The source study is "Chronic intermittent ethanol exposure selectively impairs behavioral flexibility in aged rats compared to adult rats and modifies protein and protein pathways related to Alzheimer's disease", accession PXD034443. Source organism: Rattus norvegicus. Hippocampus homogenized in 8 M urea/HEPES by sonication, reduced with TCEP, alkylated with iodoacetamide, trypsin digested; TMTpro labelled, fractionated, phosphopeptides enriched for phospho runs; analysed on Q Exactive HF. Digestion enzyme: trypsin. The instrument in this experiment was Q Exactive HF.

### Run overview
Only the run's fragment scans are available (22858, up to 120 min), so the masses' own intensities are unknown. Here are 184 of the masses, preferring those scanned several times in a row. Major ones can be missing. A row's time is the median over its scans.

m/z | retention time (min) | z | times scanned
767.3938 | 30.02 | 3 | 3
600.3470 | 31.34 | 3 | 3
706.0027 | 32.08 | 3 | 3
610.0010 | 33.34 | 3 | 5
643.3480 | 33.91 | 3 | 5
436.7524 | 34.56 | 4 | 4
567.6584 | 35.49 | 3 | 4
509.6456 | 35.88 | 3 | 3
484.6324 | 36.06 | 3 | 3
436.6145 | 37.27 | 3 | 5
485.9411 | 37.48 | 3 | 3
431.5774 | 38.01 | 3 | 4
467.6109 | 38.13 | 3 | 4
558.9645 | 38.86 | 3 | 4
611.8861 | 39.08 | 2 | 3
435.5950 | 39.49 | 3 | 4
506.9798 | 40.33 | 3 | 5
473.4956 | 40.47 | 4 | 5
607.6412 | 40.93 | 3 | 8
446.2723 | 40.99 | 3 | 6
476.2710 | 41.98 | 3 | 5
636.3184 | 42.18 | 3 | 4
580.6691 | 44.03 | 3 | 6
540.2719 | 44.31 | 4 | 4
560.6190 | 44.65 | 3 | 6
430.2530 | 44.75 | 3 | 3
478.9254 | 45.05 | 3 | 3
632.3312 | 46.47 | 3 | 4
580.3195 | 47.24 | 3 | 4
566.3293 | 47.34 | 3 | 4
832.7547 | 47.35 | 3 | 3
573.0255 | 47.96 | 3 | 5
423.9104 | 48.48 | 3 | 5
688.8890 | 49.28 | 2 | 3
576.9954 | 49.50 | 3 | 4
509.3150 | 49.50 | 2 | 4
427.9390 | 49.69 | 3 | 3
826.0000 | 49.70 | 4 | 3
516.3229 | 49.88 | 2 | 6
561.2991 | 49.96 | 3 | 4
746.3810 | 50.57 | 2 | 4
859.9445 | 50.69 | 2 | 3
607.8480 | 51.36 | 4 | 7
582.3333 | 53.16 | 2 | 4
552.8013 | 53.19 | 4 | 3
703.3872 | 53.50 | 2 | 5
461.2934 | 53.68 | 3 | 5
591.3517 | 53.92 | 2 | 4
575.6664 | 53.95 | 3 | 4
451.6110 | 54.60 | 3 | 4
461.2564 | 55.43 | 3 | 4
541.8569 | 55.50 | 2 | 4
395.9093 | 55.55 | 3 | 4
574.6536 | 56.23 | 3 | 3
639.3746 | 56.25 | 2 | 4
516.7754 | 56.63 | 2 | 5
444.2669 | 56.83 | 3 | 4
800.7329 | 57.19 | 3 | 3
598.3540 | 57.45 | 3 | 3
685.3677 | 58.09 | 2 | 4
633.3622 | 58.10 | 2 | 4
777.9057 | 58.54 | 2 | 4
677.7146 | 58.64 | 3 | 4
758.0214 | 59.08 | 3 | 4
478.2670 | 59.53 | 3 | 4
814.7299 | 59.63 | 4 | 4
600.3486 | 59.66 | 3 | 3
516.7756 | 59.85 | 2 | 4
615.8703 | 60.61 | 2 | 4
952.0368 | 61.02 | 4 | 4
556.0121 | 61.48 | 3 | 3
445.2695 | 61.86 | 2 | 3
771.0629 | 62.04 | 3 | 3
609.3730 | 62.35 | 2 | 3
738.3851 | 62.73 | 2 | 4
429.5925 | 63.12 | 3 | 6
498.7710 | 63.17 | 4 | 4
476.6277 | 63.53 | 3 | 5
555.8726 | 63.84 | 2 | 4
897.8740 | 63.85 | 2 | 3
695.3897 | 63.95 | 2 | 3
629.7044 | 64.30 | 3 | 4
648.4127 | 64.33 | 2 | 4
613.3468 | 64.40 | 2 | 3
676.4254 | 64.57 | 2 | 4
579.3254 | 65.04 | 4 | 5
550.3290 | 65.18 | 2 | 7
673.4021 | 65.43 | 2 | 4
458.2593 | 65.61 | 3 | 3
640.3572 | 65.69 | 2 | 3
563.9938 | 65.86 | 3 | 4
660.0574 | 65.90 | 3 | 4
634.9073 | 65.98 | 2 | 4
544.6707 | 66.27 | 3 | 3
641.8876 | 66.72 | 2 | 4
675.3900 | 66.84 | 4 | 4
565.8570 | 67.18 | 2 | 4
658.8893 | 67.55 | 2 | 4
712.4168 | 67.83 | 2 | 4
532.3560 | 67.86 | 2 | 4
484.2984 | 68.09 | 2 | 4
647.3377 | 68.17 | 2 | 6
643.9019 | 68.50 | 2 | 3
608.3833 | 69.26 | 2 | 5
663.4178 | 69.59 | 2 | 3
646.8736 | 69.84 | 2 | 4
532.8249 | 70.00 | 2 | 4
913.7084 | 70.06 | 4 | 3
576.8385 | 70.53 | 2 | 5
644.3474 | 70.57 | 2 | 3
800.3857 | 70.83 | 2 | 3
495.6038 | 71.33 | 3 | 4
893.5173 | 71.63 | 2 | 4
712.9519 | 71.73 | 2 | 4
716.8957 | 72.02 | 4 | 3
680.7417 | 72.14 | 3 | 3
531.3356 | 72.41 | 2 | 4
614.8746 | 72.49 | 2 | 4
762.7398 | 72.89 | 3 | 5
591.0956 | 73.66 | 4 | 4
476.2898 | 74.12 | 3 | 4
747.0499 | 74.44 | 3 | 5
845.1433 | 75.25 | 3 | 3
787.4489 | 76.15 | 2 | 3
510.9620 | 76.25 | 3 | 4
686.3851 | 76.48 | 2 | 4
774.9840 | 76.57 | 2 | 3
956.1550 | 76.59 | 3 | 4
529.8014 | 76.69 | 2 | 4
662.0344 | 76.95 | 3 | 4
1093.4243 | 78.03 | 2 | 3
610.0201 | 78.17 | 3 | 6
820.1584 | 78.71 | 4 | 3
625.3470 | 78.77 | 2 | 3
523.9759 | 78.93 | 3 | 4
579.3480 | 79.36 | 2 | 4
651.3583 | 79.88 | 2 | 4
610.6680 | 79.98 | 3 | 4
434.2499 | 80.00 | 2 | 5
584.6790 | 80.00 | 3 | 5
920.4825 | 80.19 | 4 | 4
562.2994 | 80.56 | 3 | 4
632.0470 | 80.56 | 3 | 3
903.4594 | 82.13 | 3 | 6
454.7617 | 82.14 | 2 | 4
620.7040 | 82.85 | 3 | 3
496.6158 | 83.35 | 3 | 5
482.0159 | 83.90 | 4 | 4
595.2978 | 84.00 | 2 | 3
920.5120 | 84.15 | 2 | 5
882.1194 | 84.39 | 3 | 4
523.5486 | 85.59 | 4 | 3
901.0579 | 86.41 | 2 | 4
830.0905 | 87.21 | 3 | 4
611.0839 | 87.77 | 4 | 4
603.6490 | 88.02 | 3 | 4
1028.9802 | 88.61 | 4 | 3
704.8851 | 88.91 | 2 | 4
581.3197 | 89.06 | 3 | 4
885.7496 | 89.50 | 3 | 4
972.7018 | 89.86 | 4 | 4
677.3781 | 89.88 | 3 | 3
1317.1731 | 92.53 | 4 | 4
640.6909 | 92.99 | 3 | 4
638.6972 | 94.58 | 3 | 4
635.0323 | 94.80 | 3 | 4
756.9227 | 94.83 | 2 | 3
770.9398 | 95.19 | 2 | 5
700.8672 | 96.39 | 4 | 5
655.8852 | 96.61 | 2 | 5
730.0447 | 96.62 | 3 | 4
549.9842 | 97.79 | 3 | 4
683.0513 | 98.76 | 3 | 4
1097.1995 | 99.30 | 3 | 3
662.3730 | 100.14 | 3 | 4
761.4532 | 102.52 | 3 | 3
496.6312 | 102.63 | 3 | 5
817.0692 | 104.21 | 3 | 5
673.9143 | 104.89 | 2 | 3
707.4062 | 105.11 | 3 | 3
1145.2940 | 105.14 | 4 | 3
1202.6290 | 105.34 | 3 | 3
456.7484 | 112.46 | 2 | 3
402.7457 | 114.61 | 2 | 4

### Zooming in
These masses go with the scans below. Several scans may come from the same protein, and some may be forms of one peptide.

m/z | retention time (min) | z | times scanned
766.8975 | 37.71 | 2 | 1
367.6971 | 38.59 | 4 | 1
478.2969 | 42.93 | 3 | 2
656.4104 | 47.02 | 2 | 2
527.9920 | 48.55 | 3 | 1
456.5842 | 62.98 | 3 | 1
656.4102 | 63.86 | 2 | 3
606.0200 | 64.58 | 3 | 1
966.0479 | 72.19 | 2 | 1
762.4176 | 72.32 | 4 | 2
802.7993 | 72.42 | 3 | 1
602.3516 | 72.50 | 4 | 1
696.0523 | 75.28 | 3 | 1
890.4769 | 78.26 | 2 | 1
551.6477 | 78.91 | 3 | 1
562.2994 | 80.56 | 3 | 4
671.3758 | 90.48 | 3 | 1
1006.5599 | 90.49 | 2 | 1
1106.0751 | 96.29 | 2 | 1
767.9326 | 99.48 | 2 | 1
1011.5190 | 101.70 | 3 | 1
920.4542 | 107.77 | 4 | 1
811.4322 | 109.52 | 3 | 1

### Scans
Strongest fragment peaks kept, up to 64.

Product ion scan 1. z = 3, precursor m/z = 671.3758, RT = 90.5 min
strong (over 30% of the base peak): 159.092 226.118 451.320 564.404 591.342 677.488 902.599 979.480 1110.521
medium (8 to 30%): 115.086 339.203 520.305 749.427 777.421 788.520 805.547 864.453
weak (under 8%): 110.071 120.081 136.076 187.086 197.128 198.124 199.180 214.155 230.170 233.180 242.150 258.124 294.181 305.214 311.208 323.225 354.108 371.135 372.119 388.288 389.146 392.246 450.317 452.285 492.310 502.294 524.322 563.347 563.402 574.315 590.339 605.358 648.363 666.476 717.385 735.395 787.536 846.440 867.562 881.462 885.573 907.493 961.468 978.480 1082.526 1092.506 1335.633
Sequence: (+304.21)-SQAWSDMPQIIK(+304.21) (0.99)
Protein: CRACD like (Cracdl, A0A8I6AQQ3)
Interpreted peaks: 159.092 [immonium W], 198.124 [int(PQ-CO)], 214.155 [int(QI-CO)], 226.118 [int(PQ)], 242.150 [int(QI)], 258.124 [int(AW)], 305.214 [intact tag], 339.203 [int(PQI)], 371.135 [int(WSD-H2O)], 389.146 [int(WSD)], 392.246 [b1], 451.320 [y1], 452.285 [int(PQII)], 492.310 [a2], 502.294 [b2-H2O], 520.305 [b2], 563.347 [a3], 564.404 [y2], 574.315 [b3-NH3], 591.342 [b3], 677.488 [y3], 749.427 [a4], 777.421 [b4], 787.536 [y4-H2O], 788.520 [y4-NH3], 805.547 [y4], 846.440 [b5-H2O], 864.453 [b5], 885.573 [y5-NH3], 902.599 [y5], 961.468 [b6-H2O], 979.480 [b6], 1082.526 [a7], 1092.506 [b7-H2O], 1110.521 [b7], 1335.633 [b9]

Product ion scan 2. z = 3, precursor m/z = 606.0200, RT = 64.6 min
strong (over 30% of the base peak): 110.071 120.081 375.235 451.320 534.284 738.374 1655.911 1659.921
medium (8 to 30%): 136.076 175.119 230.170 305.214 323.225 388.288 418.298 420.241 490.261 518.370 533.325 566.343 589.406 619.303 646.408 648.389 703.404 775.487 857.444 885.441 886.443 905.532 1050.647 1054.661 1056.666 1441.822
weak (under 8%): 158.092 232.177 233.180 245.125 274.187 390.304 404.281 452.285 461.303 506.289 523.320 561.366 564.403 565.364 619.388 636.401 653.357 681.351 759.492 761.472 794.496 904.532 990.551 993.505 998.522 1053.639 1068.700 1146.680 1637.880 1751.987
Sequence: (+304.21)-FALK(+304.21)EEDISR (0.99)
Protein: Mitochondrial fission regulator 1-like (Mtfr1l, Q5XII9)
Interpreted peaks: 120.081 [immonium F], 158.092 [y1-NH3], 175.119 [y1], 245.125 [y2-NH3], 305.214 [intact tag], 375.235 [y3], 452.285 [b1], 490.261 [y4], 523.320 [b2], 619.303 [y5], 636.401 [b3], 1068.700 [b4], 1441.822 [b7]

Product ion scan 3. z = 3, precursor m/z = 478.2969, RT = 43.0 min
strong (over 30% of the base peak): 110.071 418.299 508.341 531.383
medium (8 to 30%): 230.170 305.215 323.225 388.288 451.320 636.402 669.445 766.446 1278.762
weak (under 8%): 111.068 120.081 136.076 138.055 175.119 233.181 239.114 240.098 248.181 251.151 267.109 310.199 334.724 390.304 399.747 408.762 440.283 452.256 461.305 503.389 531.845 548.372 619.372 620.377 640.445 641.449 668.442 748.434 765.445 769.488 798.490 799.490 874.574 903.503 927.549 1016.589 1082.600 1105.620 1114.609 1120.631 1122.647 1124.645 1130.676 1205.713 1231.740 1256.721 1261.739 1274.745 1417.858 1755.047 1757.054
Sequence: (+304.21)-LLHEQGK(+304.21) (0.99)
Protein: NACHT and WD repeat domain containing 2 (Nwd2, A0A0G2JZT1)
Interpreted peaks: 110.071 [immonium H], 239.114 [int(HE-CO)], 251.151 [int(LH)], 267.109 [int(HE)], 305.215 [intact tag], 334.724 [b3^2], 390.304 [a1], 418.299 [b1], 451.320 [y1], 503.389 [a2], 508.341 [y2], 531.383 [b2], 619.372 [y3-NH3], 636.402 [y3], 640.445 [a3], 668.442 [b3], 765.445 [y4]

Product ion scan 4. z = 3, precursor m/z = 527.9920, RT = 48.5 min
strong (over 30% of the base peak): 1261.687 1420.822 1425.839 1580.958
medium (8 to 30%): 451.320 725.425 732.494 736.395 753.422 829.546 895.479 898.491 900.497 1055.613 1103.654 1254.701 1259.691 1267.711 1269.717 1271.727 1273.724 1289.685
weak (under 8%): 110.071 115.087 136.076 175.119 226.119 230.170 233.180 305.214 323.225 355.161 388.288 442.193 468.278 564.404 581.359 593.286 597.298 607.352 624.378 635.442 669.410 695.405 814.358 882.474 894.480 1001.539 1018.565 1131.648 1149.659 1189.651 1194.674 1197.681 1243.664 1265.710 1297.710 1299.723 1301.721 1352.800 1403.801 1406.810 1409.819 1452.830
Sequence: (+304.21)-YREPPALK(+304.21) (0.99)
Protein: La ribonucleoprotein 4B (Larp4b, A0A8I6AUI4)
Interpreted peaks: 136.076 [immonium Y], 305.214 [intact tag], 451.320 [y1], 468.278 [b1], 564.404 [y2], 607.352 [b2-NH3], 624.378 [b2], 635.442 [y3], 725.425 [a3], 732.494 [y4], 736.395 [b3-NH3], 753.422 [b3], 829.546 [y5], 1001.539 [b6-NH3], 1018.565 [b6], 1103.654 [a7], 1131.648 [b7]

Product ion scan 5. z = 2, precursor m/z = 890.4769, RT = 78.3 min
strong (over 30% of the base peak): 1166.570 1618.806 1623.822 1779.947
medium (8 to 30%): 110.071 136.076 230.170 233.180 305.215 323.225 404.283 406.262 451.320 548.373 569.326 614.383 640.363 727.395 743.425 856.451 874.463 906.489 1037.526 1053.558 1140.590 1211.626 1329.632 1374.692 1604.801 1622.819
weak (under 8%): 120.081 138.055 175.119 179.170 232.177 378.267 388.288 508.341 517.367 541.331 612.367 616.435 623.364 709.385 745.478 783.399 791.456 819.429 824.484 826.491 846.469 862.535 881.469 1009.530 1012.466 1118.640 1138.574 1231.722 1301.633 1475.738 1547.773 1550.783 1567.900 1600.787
Sequence: (+304.21)-TYASFYEYK(+304.21) (0.99)
Protein: NACHT and WD repeat domain containing 2 (Nwd2, A0A0G2JZT1)
Interpreted peaks: 120.081 [immonium F], 136.076 [immonium Y], 305.215 [intact tag], 378.267 [a1], 406.262 [b1], 451.320 [y1], 541.331 [a2], 569.326 [b2], 612.367 [a3], 614.383 [y2], 640.363 [b3], 709.385 [b4-H2O], 727.395 [b4], 743.425 [y3], 846.469 [a5], 856.451 [b5-H2O], 874.463 [b5], 881.469 [precursor-H2O^2], 906.489 [y4], 1009.530 [a6], 1037.526 [b6], 1053.558 [y5], 1138.574 [a7], 1140.590 [y6], 1166.570 [b7], 1211.626 [y7], 1301.633 [a8], 1329.632 [b8], 1374.692 [y8], 1779.947 [precursor]

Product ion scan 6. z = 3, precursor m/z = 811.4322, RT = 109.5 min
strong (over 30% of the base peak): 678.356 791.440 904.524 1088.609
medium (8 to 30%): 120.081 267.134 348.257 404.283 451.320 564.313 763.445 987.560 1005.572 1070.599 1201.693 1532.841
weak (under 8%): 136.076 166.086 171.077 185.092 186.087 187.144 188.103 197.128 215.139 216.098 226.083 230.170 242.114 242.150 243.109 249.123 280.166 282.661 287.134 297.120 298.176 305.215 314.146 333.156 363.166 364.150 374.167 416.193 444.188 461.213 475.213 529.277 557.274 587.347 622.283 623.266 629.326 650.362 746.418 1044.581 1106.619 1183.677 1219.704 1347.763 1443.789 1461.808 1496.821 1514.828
Sequence: (+304.21)-VC(+57.02)NILTTLQNAFITSANTF (0.99)
Protein: NACHT and WD repeat domain containing 2 (Nwd2, A0A0G2JZT1)
Interpreted peaks: 120.081 [immonium F], 166.086 [y1], 186.087 [int(NA)], 187.144 [int(LT-CO)], 188.103 [int(NT-CO)], 197.128 [int(LT-H2O)], 215.139 [int(LT)], 216.098 [int(NT)], 242.150 [int(LQ)], 243.109 [int(QN)], 249.123 [y2-H2O], 267.134 [y2], 287.134 [int(ANT)], 305.215 [intact tag], 314.146 [int(QNA)], 333.156 [int(NAF)], 363.166 [y3-H2O], 364.150 [y3-NH3], 374.167 [int(TSAN)], 404.283 [b1], 461.213 [int(QNAF)], 564.313 [b2], 622.283 [y6-H2O], 623.266 [y6-NH3], 650.362 [a3], 678.356 [b3], 763.445 [a4], 791.440 [b4], 904.524 [b5], 987.560 [b6-H2O], 1005.572 [b6], 1088.609 [b7-H2O], 1106.619 [b7], 1201.693 [b8-H2O], 1219.704 [b8], 1347.763 [b9], 1443.789 [b10-H2O], 1461.808 [b10], 1514.828 [b11-H2O], 1532.841 [b11]

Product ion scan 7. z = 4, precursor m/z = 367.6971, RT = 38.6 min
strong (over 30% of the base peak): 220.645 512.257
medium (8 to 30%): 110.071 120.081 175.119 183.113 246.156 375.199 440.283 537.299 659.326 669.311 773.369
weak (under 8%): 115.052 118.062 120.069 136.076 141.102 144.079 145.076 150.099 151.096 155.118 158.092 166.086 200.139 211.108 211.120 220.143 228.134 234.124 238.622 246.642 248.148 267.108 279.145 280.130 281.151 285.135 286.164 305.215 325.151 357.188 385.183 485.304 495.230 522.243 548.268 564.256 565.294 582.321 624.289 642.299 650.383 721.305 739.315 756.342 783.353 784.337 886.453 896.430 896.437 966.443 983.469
Sequence: (+304.21)-YNLNFHEAR (0.99)
Protein: Hyaluronan and proteoglycan link protein 1 (Hapln1, P03994)
Interpreted peaks: 110.071 [immonium H], 120.081 [immonium F], 136.076 [immonium Y], 158.092 [y1-NH3], 175.119 [y1], 200.139 [int(NL-CO)], 228.134 [int(NL)], 246.156 [y2], 267.108 [int(HE)], 285.135 [int(FH)], 305.215 [intact tag], 357.188 [y3-H2O], 375.199 [y3], 440.283 [a1], 495.230 [y4-NH3], 512.257 [y4], 565.294 [b2-NH3], 582.321 [b2], 642.299 [y5-NH3], 659.326 [y5], 756.342 [y6-NH3], 773.369 [y6], 886.453 [y7], 983.469 [y8-NH3]

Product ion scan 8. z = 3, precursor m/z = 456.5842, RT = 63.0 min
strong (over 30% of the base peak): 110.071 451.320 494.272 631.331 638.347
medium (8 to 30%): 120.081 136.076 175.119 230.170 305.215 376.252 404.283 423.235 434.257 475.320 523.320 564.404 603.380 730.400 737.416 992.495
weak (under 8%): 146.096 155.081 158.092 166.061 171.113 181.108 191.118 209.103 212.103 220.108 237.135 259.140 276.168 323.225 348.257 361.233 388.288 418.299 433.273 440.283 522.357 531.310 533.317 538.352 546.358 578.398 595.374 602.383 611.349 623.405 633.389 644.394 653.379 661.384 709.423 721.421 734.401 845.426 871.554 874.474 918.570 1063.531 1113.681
Sequence: (+304.21)-AFDVHAFTR (0.99)
Protein: Phospholipid-transporting ATPase ABCA3 (Abca3, A0A0G2K1Q8)
Interpreted peaks: 110.071 [immonium H], 120.081 [immonium F], 158.092 [y1-NH3], 175.119 [y1], 181.108 [int(HA-CO)], 209.103 [int(HA)], 237.135 [int(VH)], 259.140 [y2-NH3], 276.168 [y2], 305.215 [intact tag], 348.257 [a1], 376.252 [b1], 423.235 [y3], 494.272 [y4], 523.320 [b2], 631.331 [y5], 638.347 [b3], 709.423 [a4], 730.400 [y6], 737.416 [b4], 845.426 [y7], 874.474 [b5], 992.495 [y8]

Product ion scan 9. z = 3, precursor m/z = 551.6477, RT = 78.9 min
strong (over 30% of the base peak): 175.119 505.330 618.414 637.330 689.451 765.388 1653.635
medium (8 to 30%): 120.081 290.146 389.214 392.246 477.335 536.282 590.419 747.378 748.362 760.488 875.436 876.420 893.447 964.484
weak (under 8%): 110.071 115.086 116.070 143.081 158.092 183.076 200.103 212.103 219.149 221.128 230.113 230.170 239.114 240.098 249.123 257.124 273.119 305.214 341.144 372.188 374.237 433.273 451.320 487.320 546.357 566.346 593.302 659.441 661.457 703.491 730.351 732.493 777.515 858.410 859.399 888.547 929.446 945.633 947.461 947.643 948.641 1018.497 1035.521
Sequence: (+304.21)-SLLAAQQTFVDR (0.99)
Protein: Phosphatidylinositol 3-kinase catalytic subunit type 3 (Pik3c3, O88763)
Interpreted peaks: 115.086 [int(AA-CO)], 120.081 [immonium F], 143.081 [int(AA)], 158.092 [y1-NH3], 175.119 [y1], 200.103 [int(AQ)], 212.103 [int(QT-H2O)], 221.128 [int(TF-CO)], 230.113 [int(QT)], 249.123 [int(TF)], 257.124 [int(QQ)], 273.119 [y2-NH3], 290.146 [y2], 305.214 [intact tag], 372.188 [y3-NH3], 389.214 [y3], 392.246 [b1], 477.335 [a2], 487.320 [b2-H2O], 505.330 [b2], 536.282 [y4], 590.419 [a3], 618.414 [b3], 637.330 [y5], 661.457 [a4], 689.451 [b4], 732.493 [a5], 747.378 [y6-H2O], 748.362 [y6-NH3], 760.488 [b5], 765.388 [y6], 875.436 [y7-H2O], 876.420 [y7-NH3], 888.547 [b6], 893.447 [y7], 947.461 [y8-NH3], 964.484 [y8], 1018.497 [y9-NH3], 1035.521 [y9]

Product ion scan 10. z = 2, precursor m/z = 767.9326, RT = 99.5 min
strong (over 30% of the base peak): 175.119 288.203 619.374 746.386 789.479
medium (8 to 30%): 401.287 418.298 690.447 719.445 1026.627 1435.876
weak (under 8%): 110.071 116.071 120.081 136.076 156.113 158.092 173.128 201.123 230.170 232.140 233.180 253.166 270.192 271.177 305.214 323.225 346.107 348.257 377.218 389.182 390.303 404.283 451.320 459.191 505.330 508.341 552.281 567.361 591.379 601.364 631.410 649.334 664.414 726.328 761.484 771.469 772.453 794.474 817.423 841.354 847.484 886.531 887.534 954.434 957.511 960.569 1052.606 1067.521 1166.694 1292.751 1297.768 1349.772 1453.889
Sequence: (+304.21)-LSNVAPPC(+47.98)ILR (0.90)
Protein: Microtubule-associated protein RP/EB family member 3 (Mapre3, Q5XIT1)
Interpreted peaks: 158.092 [y1-NH3], 175.119 [y1], 270.192 [y2-H2O], 271.177 [y2-NH3], 288.203 [y2], 305.214 [intact tag], 346.107 [int(PPC(+47.98))], 390.303 [a1], 401.287 [y3], 418.298 [b1], 459.191 [int(PPC(+47.98)I)], 505.330 [b2], 552.281 [y4], 591.379 [a3], 601.364 [b3-H2O], 619.374 [b3], 649.334 [y5], 746.386 [y6], 761.484 [a5], 771.469 [b5-H2O], 772.453 [b5-NH3], 789.479 [b5], 817.423 [y7], 886.531 [b6], 887.534 [b6 iso1]

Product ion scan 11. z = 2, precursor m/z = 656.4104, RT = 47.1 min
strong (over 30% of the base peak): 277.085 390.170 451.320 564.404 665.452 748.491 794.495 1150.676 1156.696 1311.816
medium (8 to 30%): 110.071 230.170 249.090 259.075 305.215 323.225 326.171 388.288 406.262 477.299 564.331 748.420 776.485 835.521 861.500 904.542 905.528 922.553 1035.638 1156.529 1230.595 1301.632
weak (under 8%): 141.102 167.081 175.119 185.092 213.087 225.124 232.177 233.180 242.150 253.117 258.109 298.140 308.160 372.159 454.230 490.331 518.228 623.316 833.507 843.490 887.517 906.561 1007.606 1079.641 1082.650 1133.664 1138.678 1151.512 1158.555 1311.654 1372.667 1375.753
Sequence: (+304.21)-TASPSIK(+304.21) (0.98)
Protein: Neuron navigator 1 (Nav1, D4A5I4)
Interpreted peaks: 305.215 [intact tag], 406.262 [b1], 451.320 [y1], 477.299 [b2], 564.331 [b3], 564.404 [y2], 748.420 [b5], 748.491 [y4], 833.507 [a6], 835.521 [y5], 843.490 [b6-H2O], 861.500 [b6], 906.561 [y6], 1311.816 [precursor]

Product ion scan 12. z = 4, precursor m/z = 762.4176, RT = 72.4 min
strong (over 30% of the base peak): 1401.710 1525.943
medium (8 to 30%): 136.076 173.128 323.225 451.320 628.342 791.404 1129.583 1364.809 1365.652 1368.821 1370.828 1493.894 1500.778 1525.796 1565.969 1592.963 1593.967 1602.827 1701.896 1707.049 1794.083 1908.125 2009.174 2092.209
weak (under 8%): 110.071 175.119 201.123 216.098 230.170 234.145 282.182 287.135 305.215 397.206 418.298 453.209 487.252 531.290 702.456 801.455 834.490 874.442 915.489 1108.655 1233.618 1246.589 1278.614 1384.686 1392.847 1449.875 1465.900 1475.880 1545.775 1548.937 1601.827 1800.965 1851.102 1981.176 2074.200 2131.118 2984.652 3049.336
Sequence: not identified

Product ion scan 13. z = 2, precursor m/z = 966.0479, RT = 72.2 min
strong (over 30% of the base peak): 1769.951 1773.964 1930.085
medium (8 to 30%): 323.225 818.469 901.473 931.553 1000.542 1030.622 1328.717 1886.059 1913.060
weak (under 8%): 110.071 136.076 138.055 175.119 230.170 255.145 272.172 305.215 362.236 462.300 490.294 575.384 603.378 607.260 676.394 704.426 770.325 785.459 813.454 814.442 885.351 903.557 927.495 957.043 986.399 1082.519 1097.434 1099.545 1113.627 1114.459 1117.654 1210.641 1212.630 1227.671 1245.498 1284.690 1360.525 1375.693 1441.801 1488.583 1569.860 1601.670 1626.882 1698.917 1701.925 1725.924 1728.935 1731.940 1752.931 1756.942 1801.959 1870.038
Sequence: (+304.21)-GQLTNIVSPTAATTPR (0.99)
Protein: Neuron navigator 1 (Nav1, D4A5I4)
Interpreted peaks: 175.119 [y1], 255.145 [y2-NH3], 272.172 [y2], 305.215 [intact tag], 362.236 [b1], 462.300 [a2], 490.294 [b2], 575.384 [a3], 603.378 [b3], 704.426 [b4], 814.442 [y8], 818.469 [b5], 901.473 [y9], 903.557 [a6], 931.553 [b6], 957.043 [precursor-H2O^2], 1000.542 [y10], 1030.622 [b7], 1113.627 [y11], 1117.654 [b8], 1210.641 [y12-NH3], 1227.671 [y12], 1328.717 [y13], 1441.801 [y14], 1569.860 [y15]

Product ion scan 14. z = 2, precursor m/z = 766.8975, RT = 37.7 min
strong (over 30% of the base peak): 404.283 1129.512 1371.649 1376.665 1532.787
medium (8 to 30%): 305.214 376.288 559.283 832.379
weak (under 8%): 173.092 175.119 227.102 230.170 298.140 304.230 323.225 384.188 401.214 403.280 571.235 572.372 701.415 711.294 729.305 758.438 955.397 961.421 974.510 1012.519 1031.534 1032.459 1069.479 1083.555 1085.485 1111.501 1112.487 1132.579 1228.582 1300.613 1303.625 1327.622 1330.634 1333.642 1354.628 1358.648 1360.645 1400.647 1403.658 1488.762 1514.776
Sequence: (+304.21)-VPAEGSEGTPER (0.99)
Protein: Ectopic P-granules 5 autophagy tethering factor (Epg5, A0A0G2JZ84)
Interpreted peaks: 175.119 [y1], 227.102 [int(PE)], 298.140 [int(PAE)], 305.214 [intact tag], 376.288 [a1], 384.188 [y3-NH3], 401.214 [y3], 404.283 [b1], 559.283 [y5], 571.235 [int(PAEGSE)], 572.372 [b3], 701.415 [b4], 758.438 [b5], 832.379 [y8], 961.421 [y9], 974.510 [b7], 1031.534 [b8], 1032.459 [y10], 1111.501 [y11-H2O], 1112.487 [y11-NH3], 1129.512 [y11], 1132.579 [b9], 1532.787 [precursor]

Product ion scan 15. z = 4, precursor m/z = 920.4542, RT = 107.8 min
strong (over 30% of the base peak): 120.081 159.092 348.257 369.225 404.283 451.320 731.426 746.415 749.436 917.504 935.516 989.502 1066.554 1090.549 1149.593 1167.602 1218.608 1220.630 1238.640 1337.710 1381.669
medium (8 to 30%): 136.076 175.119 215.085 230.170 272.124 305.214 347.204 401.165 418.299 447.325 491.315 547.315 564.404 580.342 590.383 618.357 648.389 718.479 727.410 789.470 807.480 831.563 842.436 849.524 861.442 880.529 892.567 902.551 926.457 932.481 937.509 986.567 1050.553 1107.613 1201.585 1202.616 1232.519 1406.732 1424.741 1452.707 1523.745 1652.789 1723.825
Sequence: (+304.21)-LETTWMTAVSLSEMAAEAAYQTGADQASITAR (0.99)
Protein: Diablo IAP-binding mitochondrial protein (Diablol1, D4A7Z5)
Interpreted peaks: 136.076 [immonium Y], 159.092 [immonium W], 175.119 [y1], 272.124 [int(AAE)], 305.214 [intact tag], 347.204 [y3], 418.299 [b1], 547.315 [y5], 618.357 [y6], 648.389 [b3], 731.426 [b4-H2O], 746.415 [y7], 749.436 [b4], 861.442 [y8], 917.504 [b5-H2O], 932.481 [y9], 935.516 [b5], 989.502 [y10], 1066.554 [b6], 1090.549 [y11], 1149.593 [b7-H2O], 1167.602 [b7], 1201.585 [y12-NH3], 1218.608 [y12], 1220.630 [b8-H2O], 1238.640 [b8], 1337.710 [b9], 1381.669 [y13], 1406.732 [b10-H2O], 1424.741 [b10], 1452.707 [y14], 1523.745 [y15], 1652.789 [y16], 1723.825 [y17]

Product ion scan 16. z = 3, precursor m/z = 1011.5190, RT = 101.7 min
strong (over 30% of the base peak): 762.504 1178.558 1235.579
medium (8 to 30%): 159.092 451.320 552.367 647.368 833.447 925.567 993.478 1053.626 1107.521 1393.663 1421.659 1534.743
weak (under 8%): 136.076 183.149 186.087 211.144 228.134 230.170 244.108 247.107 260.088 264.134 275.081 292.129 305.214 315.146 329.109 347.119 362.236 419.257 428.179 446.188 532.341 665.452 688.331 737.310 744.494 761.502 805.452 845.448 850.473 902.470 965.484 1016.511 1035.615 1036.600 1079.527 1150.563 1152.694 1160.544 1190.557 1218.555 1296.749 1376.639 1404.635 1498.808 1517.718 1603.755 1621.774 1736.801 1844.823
Sequence: (+304.21)-GGLDWC(+57.02)NAGWLSDGSVQYPITK(+304.21) (0.99)
Protein: Hyaluronan and proteoglycan link protein 1 (Hapln1, P03994)
Interpreted peaks: 136.076 [immonium Y], 159.092 [immonium W], 183.149 [int(PI-CO)], 186.087 [int(NA)], 211.144 [int(PI)], 228.134 [int(VQ)], 244.108 [int(GW)], 260.088 [int(SDG)], 264.134 [int(QY-CO)], 275.081 [int(C(+57.02)N)], 292.129 [int(QY)], 305.214 [intact tag], 315.146 [int(AGW)], 347.119 [int(WC(+57.02))], 362.236 [b1], 419.257 [b2], 451.320 [y1], 532.341 [b3], 552.367 [y2], 647.368 [b4], 665.452 [y3], 744.494 [y4-H2O], 762.504 [y4], 805.452 [a5], 833.447 [b5], 925.567 [y5], 965.484 [a6], 993.478 [b6], 1035.615 [y6-H2O], 1036.600 [y6-NH3], 1053.626 [y6], 1079.527 [a7], 1107.521 [b7], 1150.563 [a8], 1152.694 [y7], 1160.544 [b8-H2O], 1178.558 [b8], 1218.555 [b9-NH3], 1235.579 [b9], 1296.749 [y9], 1393.663 [a10], 1404.635 [b10-NH3], 1421.659 [b10], 1498.808 [y11], 1517.718 [b11-NH3], 1534.743 [b11], 1603.755 [b12-H2O], 1621.774 [b12], 1736.801 [b13]

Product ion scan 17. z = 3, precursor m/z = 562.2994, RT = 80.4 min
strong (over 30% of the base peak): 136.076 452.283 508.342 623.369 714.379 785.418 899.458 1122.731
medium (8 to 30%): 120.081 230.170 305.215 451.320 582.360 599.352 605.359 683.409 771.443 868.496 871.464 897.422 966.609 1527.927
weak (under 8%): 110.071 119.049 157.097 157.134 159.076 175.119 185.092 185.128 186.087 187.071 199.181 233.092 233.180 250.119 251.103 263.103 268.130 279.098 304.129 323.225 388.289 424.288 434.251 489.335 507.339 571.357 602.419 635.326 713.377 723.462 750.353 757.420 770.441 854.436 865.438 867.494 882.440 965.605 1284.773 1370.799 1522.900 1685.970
Sequence: (+304.21)-FFDANYDGK(+304.21) (0.99)
Protein: Microtubule-associated protein RP/EB family member 3 (Mapre3, Q5XIT1) (or a close relative)
Interpreted peaks: 120.081 [immonium F], 136.076 [immonium Y], 159.076 [int(DA-CO)], 186.087 [int(AN)], 187.071 [int(DA)], 251.103 [int(YD-CO)], 263.103 [int(FD)], 279.098 [int(YD)], 305.215 [intact tag], 424.288 [a1], 451.320 [y1], 452.283 [b1], 508.342 [y2], 571.357 [a2], 599.352 [b2], 605.359 [y3-H2O], 623.369 [y3], 714.379 [b3], 757.420 [a4], 785.418 [b4], 871.464 [a5], 882.440 [b5-NH3], 899.458 [b5]

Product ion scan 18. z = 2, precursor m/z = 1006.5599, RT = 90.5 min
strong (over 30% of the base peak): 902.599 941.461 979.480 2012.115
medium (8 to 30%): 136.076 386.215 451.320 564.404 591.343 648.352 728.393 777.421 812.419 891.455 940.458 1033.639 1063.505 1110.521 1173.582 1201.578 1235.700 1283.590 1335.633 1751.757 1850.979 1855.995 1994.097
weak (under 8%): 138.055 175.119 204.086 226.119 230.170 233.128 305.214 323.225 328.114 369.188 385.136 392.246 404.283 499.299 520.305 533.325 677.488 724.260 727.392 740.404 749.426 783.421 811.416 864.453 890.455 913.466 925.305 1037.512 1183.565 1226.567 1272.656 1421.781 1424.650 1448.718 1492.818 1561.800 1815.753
Same neutral mass as scan 1, at another charge and at about the same time. Shared peaks include scan 1's b5, b6, b7, b9, y1, y2, y3 and y5.
Sequence: (+304.21)-SQAWSDMPQIIK(+304.21) (0.99)
Protein: CRACD like (Cracdl, A0A8I6AQQ3)
Interpreted peaks: 305.214 [intact tag], 392.246 [b1], 451.320 [y1], 520.305 [b2], 564.404 [y2], 591.343 [b3], 677.488 [y3], 749.426 [a4], 777.421 [b4], 864.453 [b5], 902.599 [y5], 979.480 [b6], 1033.639 [y6], 1110.521 [b7], 1235.700 [y8], 1335.633 [b9], 1421.781 [y9], 1448.718 [b10], 1492.818 [y10], 1561.800 [b11], 2012.115 [precursor]
Likely also present: (+304.21)-VEDYEPYPDDGM(+15.99)GYGDYPMLPNR/3 at m/z 1005.11, with 175.119 [y1], 386.215 [y3], 499.299 [y4], 533.325 [b2], 648.352 [b3], 727.392 [y6], 811.416 [b4], 890.455 [y7], 940.458 [b5], 1037.512 [b6]

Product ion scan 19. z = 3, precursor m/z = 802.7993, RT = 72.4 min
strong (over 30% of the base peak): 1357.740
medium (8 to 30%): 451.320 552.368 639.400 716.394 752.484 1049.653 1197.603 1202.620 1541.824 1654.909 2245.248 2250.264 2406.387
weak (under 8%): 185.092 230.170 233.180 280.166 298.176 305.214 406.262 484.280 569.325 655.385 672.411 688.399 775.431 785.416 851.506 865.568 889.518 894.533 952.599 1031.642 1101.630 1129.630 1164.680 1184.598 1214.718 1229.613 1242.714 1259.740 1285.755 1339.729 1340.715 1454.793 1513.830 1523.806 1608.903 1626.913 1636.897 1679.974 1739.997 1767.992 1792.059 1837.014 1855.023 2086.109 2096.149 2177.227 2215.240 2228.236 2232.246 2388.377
Sequence: (+304.21)-GGPRPVSSSIDPSLLSTK(+304.21) (0.99)
Protein: Neuron navigator 1 (Nav1, D4A5I4)
Interpreted peaks: 185.092 [int(PS)], 280.166 [int(PSL-H2O)], 298.176 [int(PSL)], 305.214 [intact tag], 451.320 [y1], 552.368 [y2], 639.400 [y3], 655.385 [b4-NH3], 672.411 [b4], 752.484 [y4], 851.506 [b6-NH3], 865.568 [y5], 952.599 [y6], 1031.642 [y7-H2O], 1049.653 [y7], 1101.630 [a9], 1129.630 [b9], 1164.680 [y8], 1214.718 [a10], 1242.714 [b10], 1339.729 [b11-H2O], 1340.715 [b11-NH3], 1357.740 [b11], 1454.793 [b12], 1513.830 [a13], 1523.806 [b13-H2O], 1541.824 [b13], 1626.913 [a14], 1636.897 [b14-H2O], 1654.909 [b14], 1739.997 [a15], 1767.992 [b15], 1837.014 [b16-H2O], 1855.023 [b16], 2406.387 [precursor]

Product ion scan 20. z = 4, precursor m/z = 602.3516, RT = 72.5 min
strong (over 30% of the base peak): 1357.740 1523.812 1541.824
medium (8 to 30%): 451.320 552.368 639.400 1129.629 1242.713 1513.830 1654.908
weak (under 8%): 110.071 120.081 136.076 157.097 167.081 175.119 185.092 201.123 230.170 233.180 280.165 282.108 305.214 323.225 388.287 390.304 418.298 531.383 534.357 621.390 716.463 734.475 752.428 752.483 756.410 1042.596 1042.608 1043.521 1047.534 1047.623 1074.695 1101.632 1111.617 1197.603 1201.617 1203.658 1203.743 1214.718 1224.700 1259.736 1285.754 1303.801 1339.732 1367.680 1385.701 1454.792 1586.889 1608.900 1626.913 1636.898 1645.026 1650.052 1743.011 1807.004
Same neutral mass as scan 19, at another charge and at about the same time. Shared peaks include scan 19's b11, b12, b13, b14, y1, y2, y3 and y4.
Sequence: (+304.21)-GGPRPVSSSIDPSLLSTK(+304.21) (0.99)
Protein: Neuron navigator 1 (Nav1, D4A5I4)
Interpreted peaks: 157.097 [int(PS-CO)], 167.081 [int(PS-H2O)], 185.092 [int(PS)], 201.123 [int(SI)], 305.214 [intact tag], 451.320 [y1], 534.357 [y2-H2O], 552.368 [y2], 621.390 [y3-H2O], 639.400 [y3], 734.475 [y4-H2O], 752.483 [y4], 1042.596 [b8], 1101.632 [a9], 1111.617 [b9-H2O], 1129.629 [b9], 1214.718 [a10], 1224.700 [b10-H2O], 1242.713 [b10], 1339.732 [b11-H2O], 1357.740 [b11], 1454.792 [b12], 1513.830 [a13], 1523.812 [b13-H2O], 1541.824 [b13], 1626.913 [a14], 1636.898 [b14-H2O], 1654.908 [b14]

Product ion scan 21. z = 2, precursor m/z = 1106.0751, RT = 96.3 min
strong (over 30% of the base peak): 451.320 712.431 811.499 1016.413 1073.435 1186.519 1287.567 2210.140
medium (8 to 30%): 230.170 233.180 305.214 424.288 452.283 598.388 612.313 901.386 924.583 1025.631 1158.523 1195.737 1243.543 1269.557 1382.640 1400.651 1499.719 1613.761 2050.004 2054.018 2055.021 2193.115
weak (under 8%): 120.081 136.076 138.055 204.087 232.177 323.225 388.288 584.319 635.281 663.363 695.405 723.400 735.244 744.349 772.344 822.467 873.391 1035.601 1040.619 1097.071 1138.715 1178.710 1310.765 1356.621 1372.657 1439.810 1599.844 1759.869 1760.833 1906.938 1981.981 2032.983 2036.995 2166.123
Sequence: (+304.21)-FC(+57.02)C(+57.02)EDGITIVNFK(+304.21) (0.99)
Protein: NACHT and WD repeat domain containing 2 (Nwd2, A0A0G2JZT1)
Interpreted peaks: 120.081 [immonium F], 305.214 [intact tag], 424.288 [a1], 451.320 [y1], 452.283 [b1], 584.319 [a2], 598.388 [y2], 612.313 [b2], 695.405 [y3-NH3], 712.431 [y3], 744.349 [a3], 772.344 [b3], 811.499 [y4], 873.391 [a4], 901.386 [b4], 924.583 [y5], 1016.413 [b5], 1025.631 [y6], 1073.435 [b6], 1097.071 [precursor-H2O^2], 1138.715 [y7], 1158.523 [a7], 1178.710 [y8-NH3], 1186.519 [b7], 1195.737 [y8], 1269.557 [b8-H2O], 1287.567 [b8], 1310.765 [y9], 1372.657 [a9], 1382.640 [b9-H2O], 1400.651 [b9], 1439.810 [y10], 1499.719 [b10], 1599.844 [y11], 1613.761 [b11], 1759.869 [y12], 1760.833 [b12]

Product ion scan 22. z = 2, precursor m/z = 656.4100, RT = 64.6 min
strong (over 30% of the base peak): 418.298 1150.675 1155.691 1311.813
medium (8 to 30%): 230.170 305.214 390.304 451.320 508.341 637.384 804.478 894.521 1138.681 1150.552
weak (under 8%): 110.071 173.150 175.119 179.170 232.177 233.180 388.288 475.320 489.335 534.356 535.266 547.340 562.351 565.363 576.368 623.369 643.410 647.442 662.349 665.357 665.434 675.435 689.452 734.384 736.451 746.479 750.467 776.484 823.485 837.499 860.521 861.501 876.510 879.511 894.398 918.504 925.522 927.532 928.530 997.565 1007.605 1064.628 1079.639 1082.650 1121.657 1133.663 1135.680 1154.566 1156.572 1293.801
Sequence: (+304.21)-IGSLEGK(+304.21) (0.60) / (+304.21)-LGSIEGK(+304.21) (0.35)
Leucine and isoleucine cannot be told apart here.
Protein: Phosphatidylinositol 3-kinase catalytic subunit type 3 (Pik3c3, O88763) (or a close relative)
Interpreted peaks, taking the likeliest candidate: 305.214 [intact tag], 390.304 [a1], 418.298 [b1], 451.320 [y1], 475.320 [b2], 508.341 [y2], 534.356 [a3], 562.351 [b3], 637.384 [y3], 647.442 [a4], 675.435 [b4], 750.467 [y4], 776.484 [a5], 804.478 [b5], 837.499 [y5], 861.501 [b6], 876.510 [y6-H2O], 894.521 [y6], 1311.813 [precursor]

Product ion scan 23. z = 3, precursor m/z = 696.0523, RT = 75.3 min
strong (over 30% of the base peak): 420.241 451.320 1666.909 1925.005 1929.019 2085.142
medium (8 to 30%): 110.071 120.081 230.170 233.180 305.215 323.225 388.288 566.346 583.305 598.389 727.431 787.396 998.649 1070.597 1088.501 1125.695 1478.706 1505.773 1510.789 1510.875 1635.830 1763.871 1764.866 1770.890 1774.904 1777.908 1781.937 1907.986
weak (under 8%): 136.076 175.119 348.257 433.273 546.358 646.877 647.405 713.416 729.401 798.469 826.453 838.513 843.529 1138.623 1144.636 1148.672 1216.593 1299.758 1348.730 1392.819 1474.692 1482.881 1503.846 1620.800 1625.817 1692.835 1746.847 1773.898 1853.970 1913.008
Sequence: (+304.21)-N(+0.98)YGFWDK(+304.21)DK(+304.21) (0.99)
Protein: Hyaluronan and proteoglycan link protein 1 (Hapln1, P03994)
Interpreted peaks: 120.081 [immonium F], 136.076 [immonium Y], 305.215 [intact tag], 420.241 [b1], 451.320 [y1], 566.346 [y2], 583.305 [b2], 787.396 [b4], 998.649 [y3], 1088.501 [b6], 1299.758 [y5], 1503.846 [y7], 1635.830 [b8], 1666.909 [y8]

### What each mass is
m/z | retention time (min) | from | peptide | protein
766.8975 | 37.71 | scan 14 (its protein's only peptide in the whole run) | (+304.21)-VPAEGSEGTPER | Epg5 (rests on one peptide)
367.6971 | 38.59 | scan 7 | (+304.21)-YNLNFHEAR | Hapln1
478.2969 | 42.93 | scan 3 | (+304.21)-LLHEQGK(+304.21) | Nwd2
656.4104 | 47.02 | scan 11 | (+304.21)-TASPSIK(+304.21) | Nav1
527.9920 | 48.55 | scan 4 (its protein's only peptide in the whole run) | (+304.21)-YREPPALK(+304.21) | Larp4b (rests on one peptide)
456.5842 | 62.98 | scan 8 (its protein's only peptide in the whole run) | (+304.21)-AFDVHAFTR | Abca3 (rests on one peptide)
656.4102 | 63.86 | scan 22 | (+304.21)-IGSLEGK(+304.21) (I or L uncertain) | Pik3c3 (or a close relative)
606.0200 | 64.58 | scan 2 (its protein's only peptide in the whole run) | (+304.21)-FALK(+304.21)EEDISR | Mtfr1l (rests on one peptide)
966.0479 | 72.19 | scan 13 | (+304.21)-GQLTNIVSPTAATTPR | Nav1
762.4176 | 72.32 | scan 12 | unknown | -
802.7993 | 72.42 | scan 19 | (+304.21)-GGPRPVSSSIDPSLLSTK(+304.21) | Nav1
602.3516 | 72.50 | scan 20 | (+304.21)-GGPRPVSSSIDPSLLSTK(+304.21) | Nav1
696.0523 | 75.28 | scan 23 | (+304.21)-N(+0.98)YGFWDK(+304.21)DK(+304.21) | Hapln1
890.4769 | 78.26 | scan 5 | (+304.21)-TYASFYEYK(+304.21) | Nwd2
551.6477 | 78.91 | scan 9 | (+304.21)-SLLAAQQTFVDR | Pik3c3
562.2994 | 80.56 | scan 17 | (+304.21)-FFDANYDGK(+304.21) | Mapre3 (or a close relative)
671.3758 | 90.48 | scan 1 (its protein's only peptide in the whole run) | (+304.21)-SQAWSDMPQIIK(+304.21) | Cracdl (rests on one peptide)
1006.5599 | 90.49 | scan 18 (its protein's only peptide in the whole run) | (+304.21)-SQAWSDMPQIIK(+304.21) | Cracdl (rests on one peptide)
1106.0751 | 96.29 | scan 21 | (+304.21)-FC(+57.02)C(+57.02)EDGITIVNFK(+304.21) | Nwd2
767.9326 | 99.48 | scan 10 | (+304.21)-LSNVAPPC(+47.98)ILR | Mapre3
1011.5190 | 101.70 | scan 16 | (+304.21)-GGLDWC(+57.02)NAGWLSDGSVQYPITK(+304.21) | Hapln1
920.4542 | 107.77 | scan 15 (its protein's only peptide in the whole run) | (+304.21)-LETTWMTAVSLSEMAAEAAYQTGADQASITAR | Diablol1 (rests on one peptide)
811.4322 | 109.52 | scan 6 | (+304.21)-VC(+57.02)NILTTLQNAFITSANTF | Nwd2

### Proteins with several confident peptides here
- Scans 3, 5, 6 and 21: 4 peptides of NACHT and WD repeat domain containing 2 (Nwd2, A0A0G2JZT1). These scans cover residues 229-235, 394-402, 1444-1462 and 1485-1497 of its 1754 residues.
- Scans 7, 16 and 23: 3 peptides of Hyaluronan and proteoglycan link protein 1 (Hapln1, P03994). These scans cover residues 170-178, 200-221 and 237-245 of its 354 residues.
- Scans 9 and 22: 2 peptides of Phosphatidylinositol 3-kinase catalytic subunit type 3 (Pik3c3, O88763). These scans cover residues 23-29 and 540-551 of its 887 residues. 1 of the peptides could also come from a close relative.
- Scans 10 and 17: 2 peptides of Microtubule-associated protein RP/EB family member 3 (Mapre3, Q5XIT1). These scans cover residues 114-122 and 175-185 of its 281 residues. 1 of the peptides could also come from a close relative.
- Scans 11, 13, 19 and 20: 3 peptides of Neuron navigator 1 (Nav1, D4A5I4). These scans cover residues 968-985, 1268-1283 and 1538-1544 of its 2152 residues.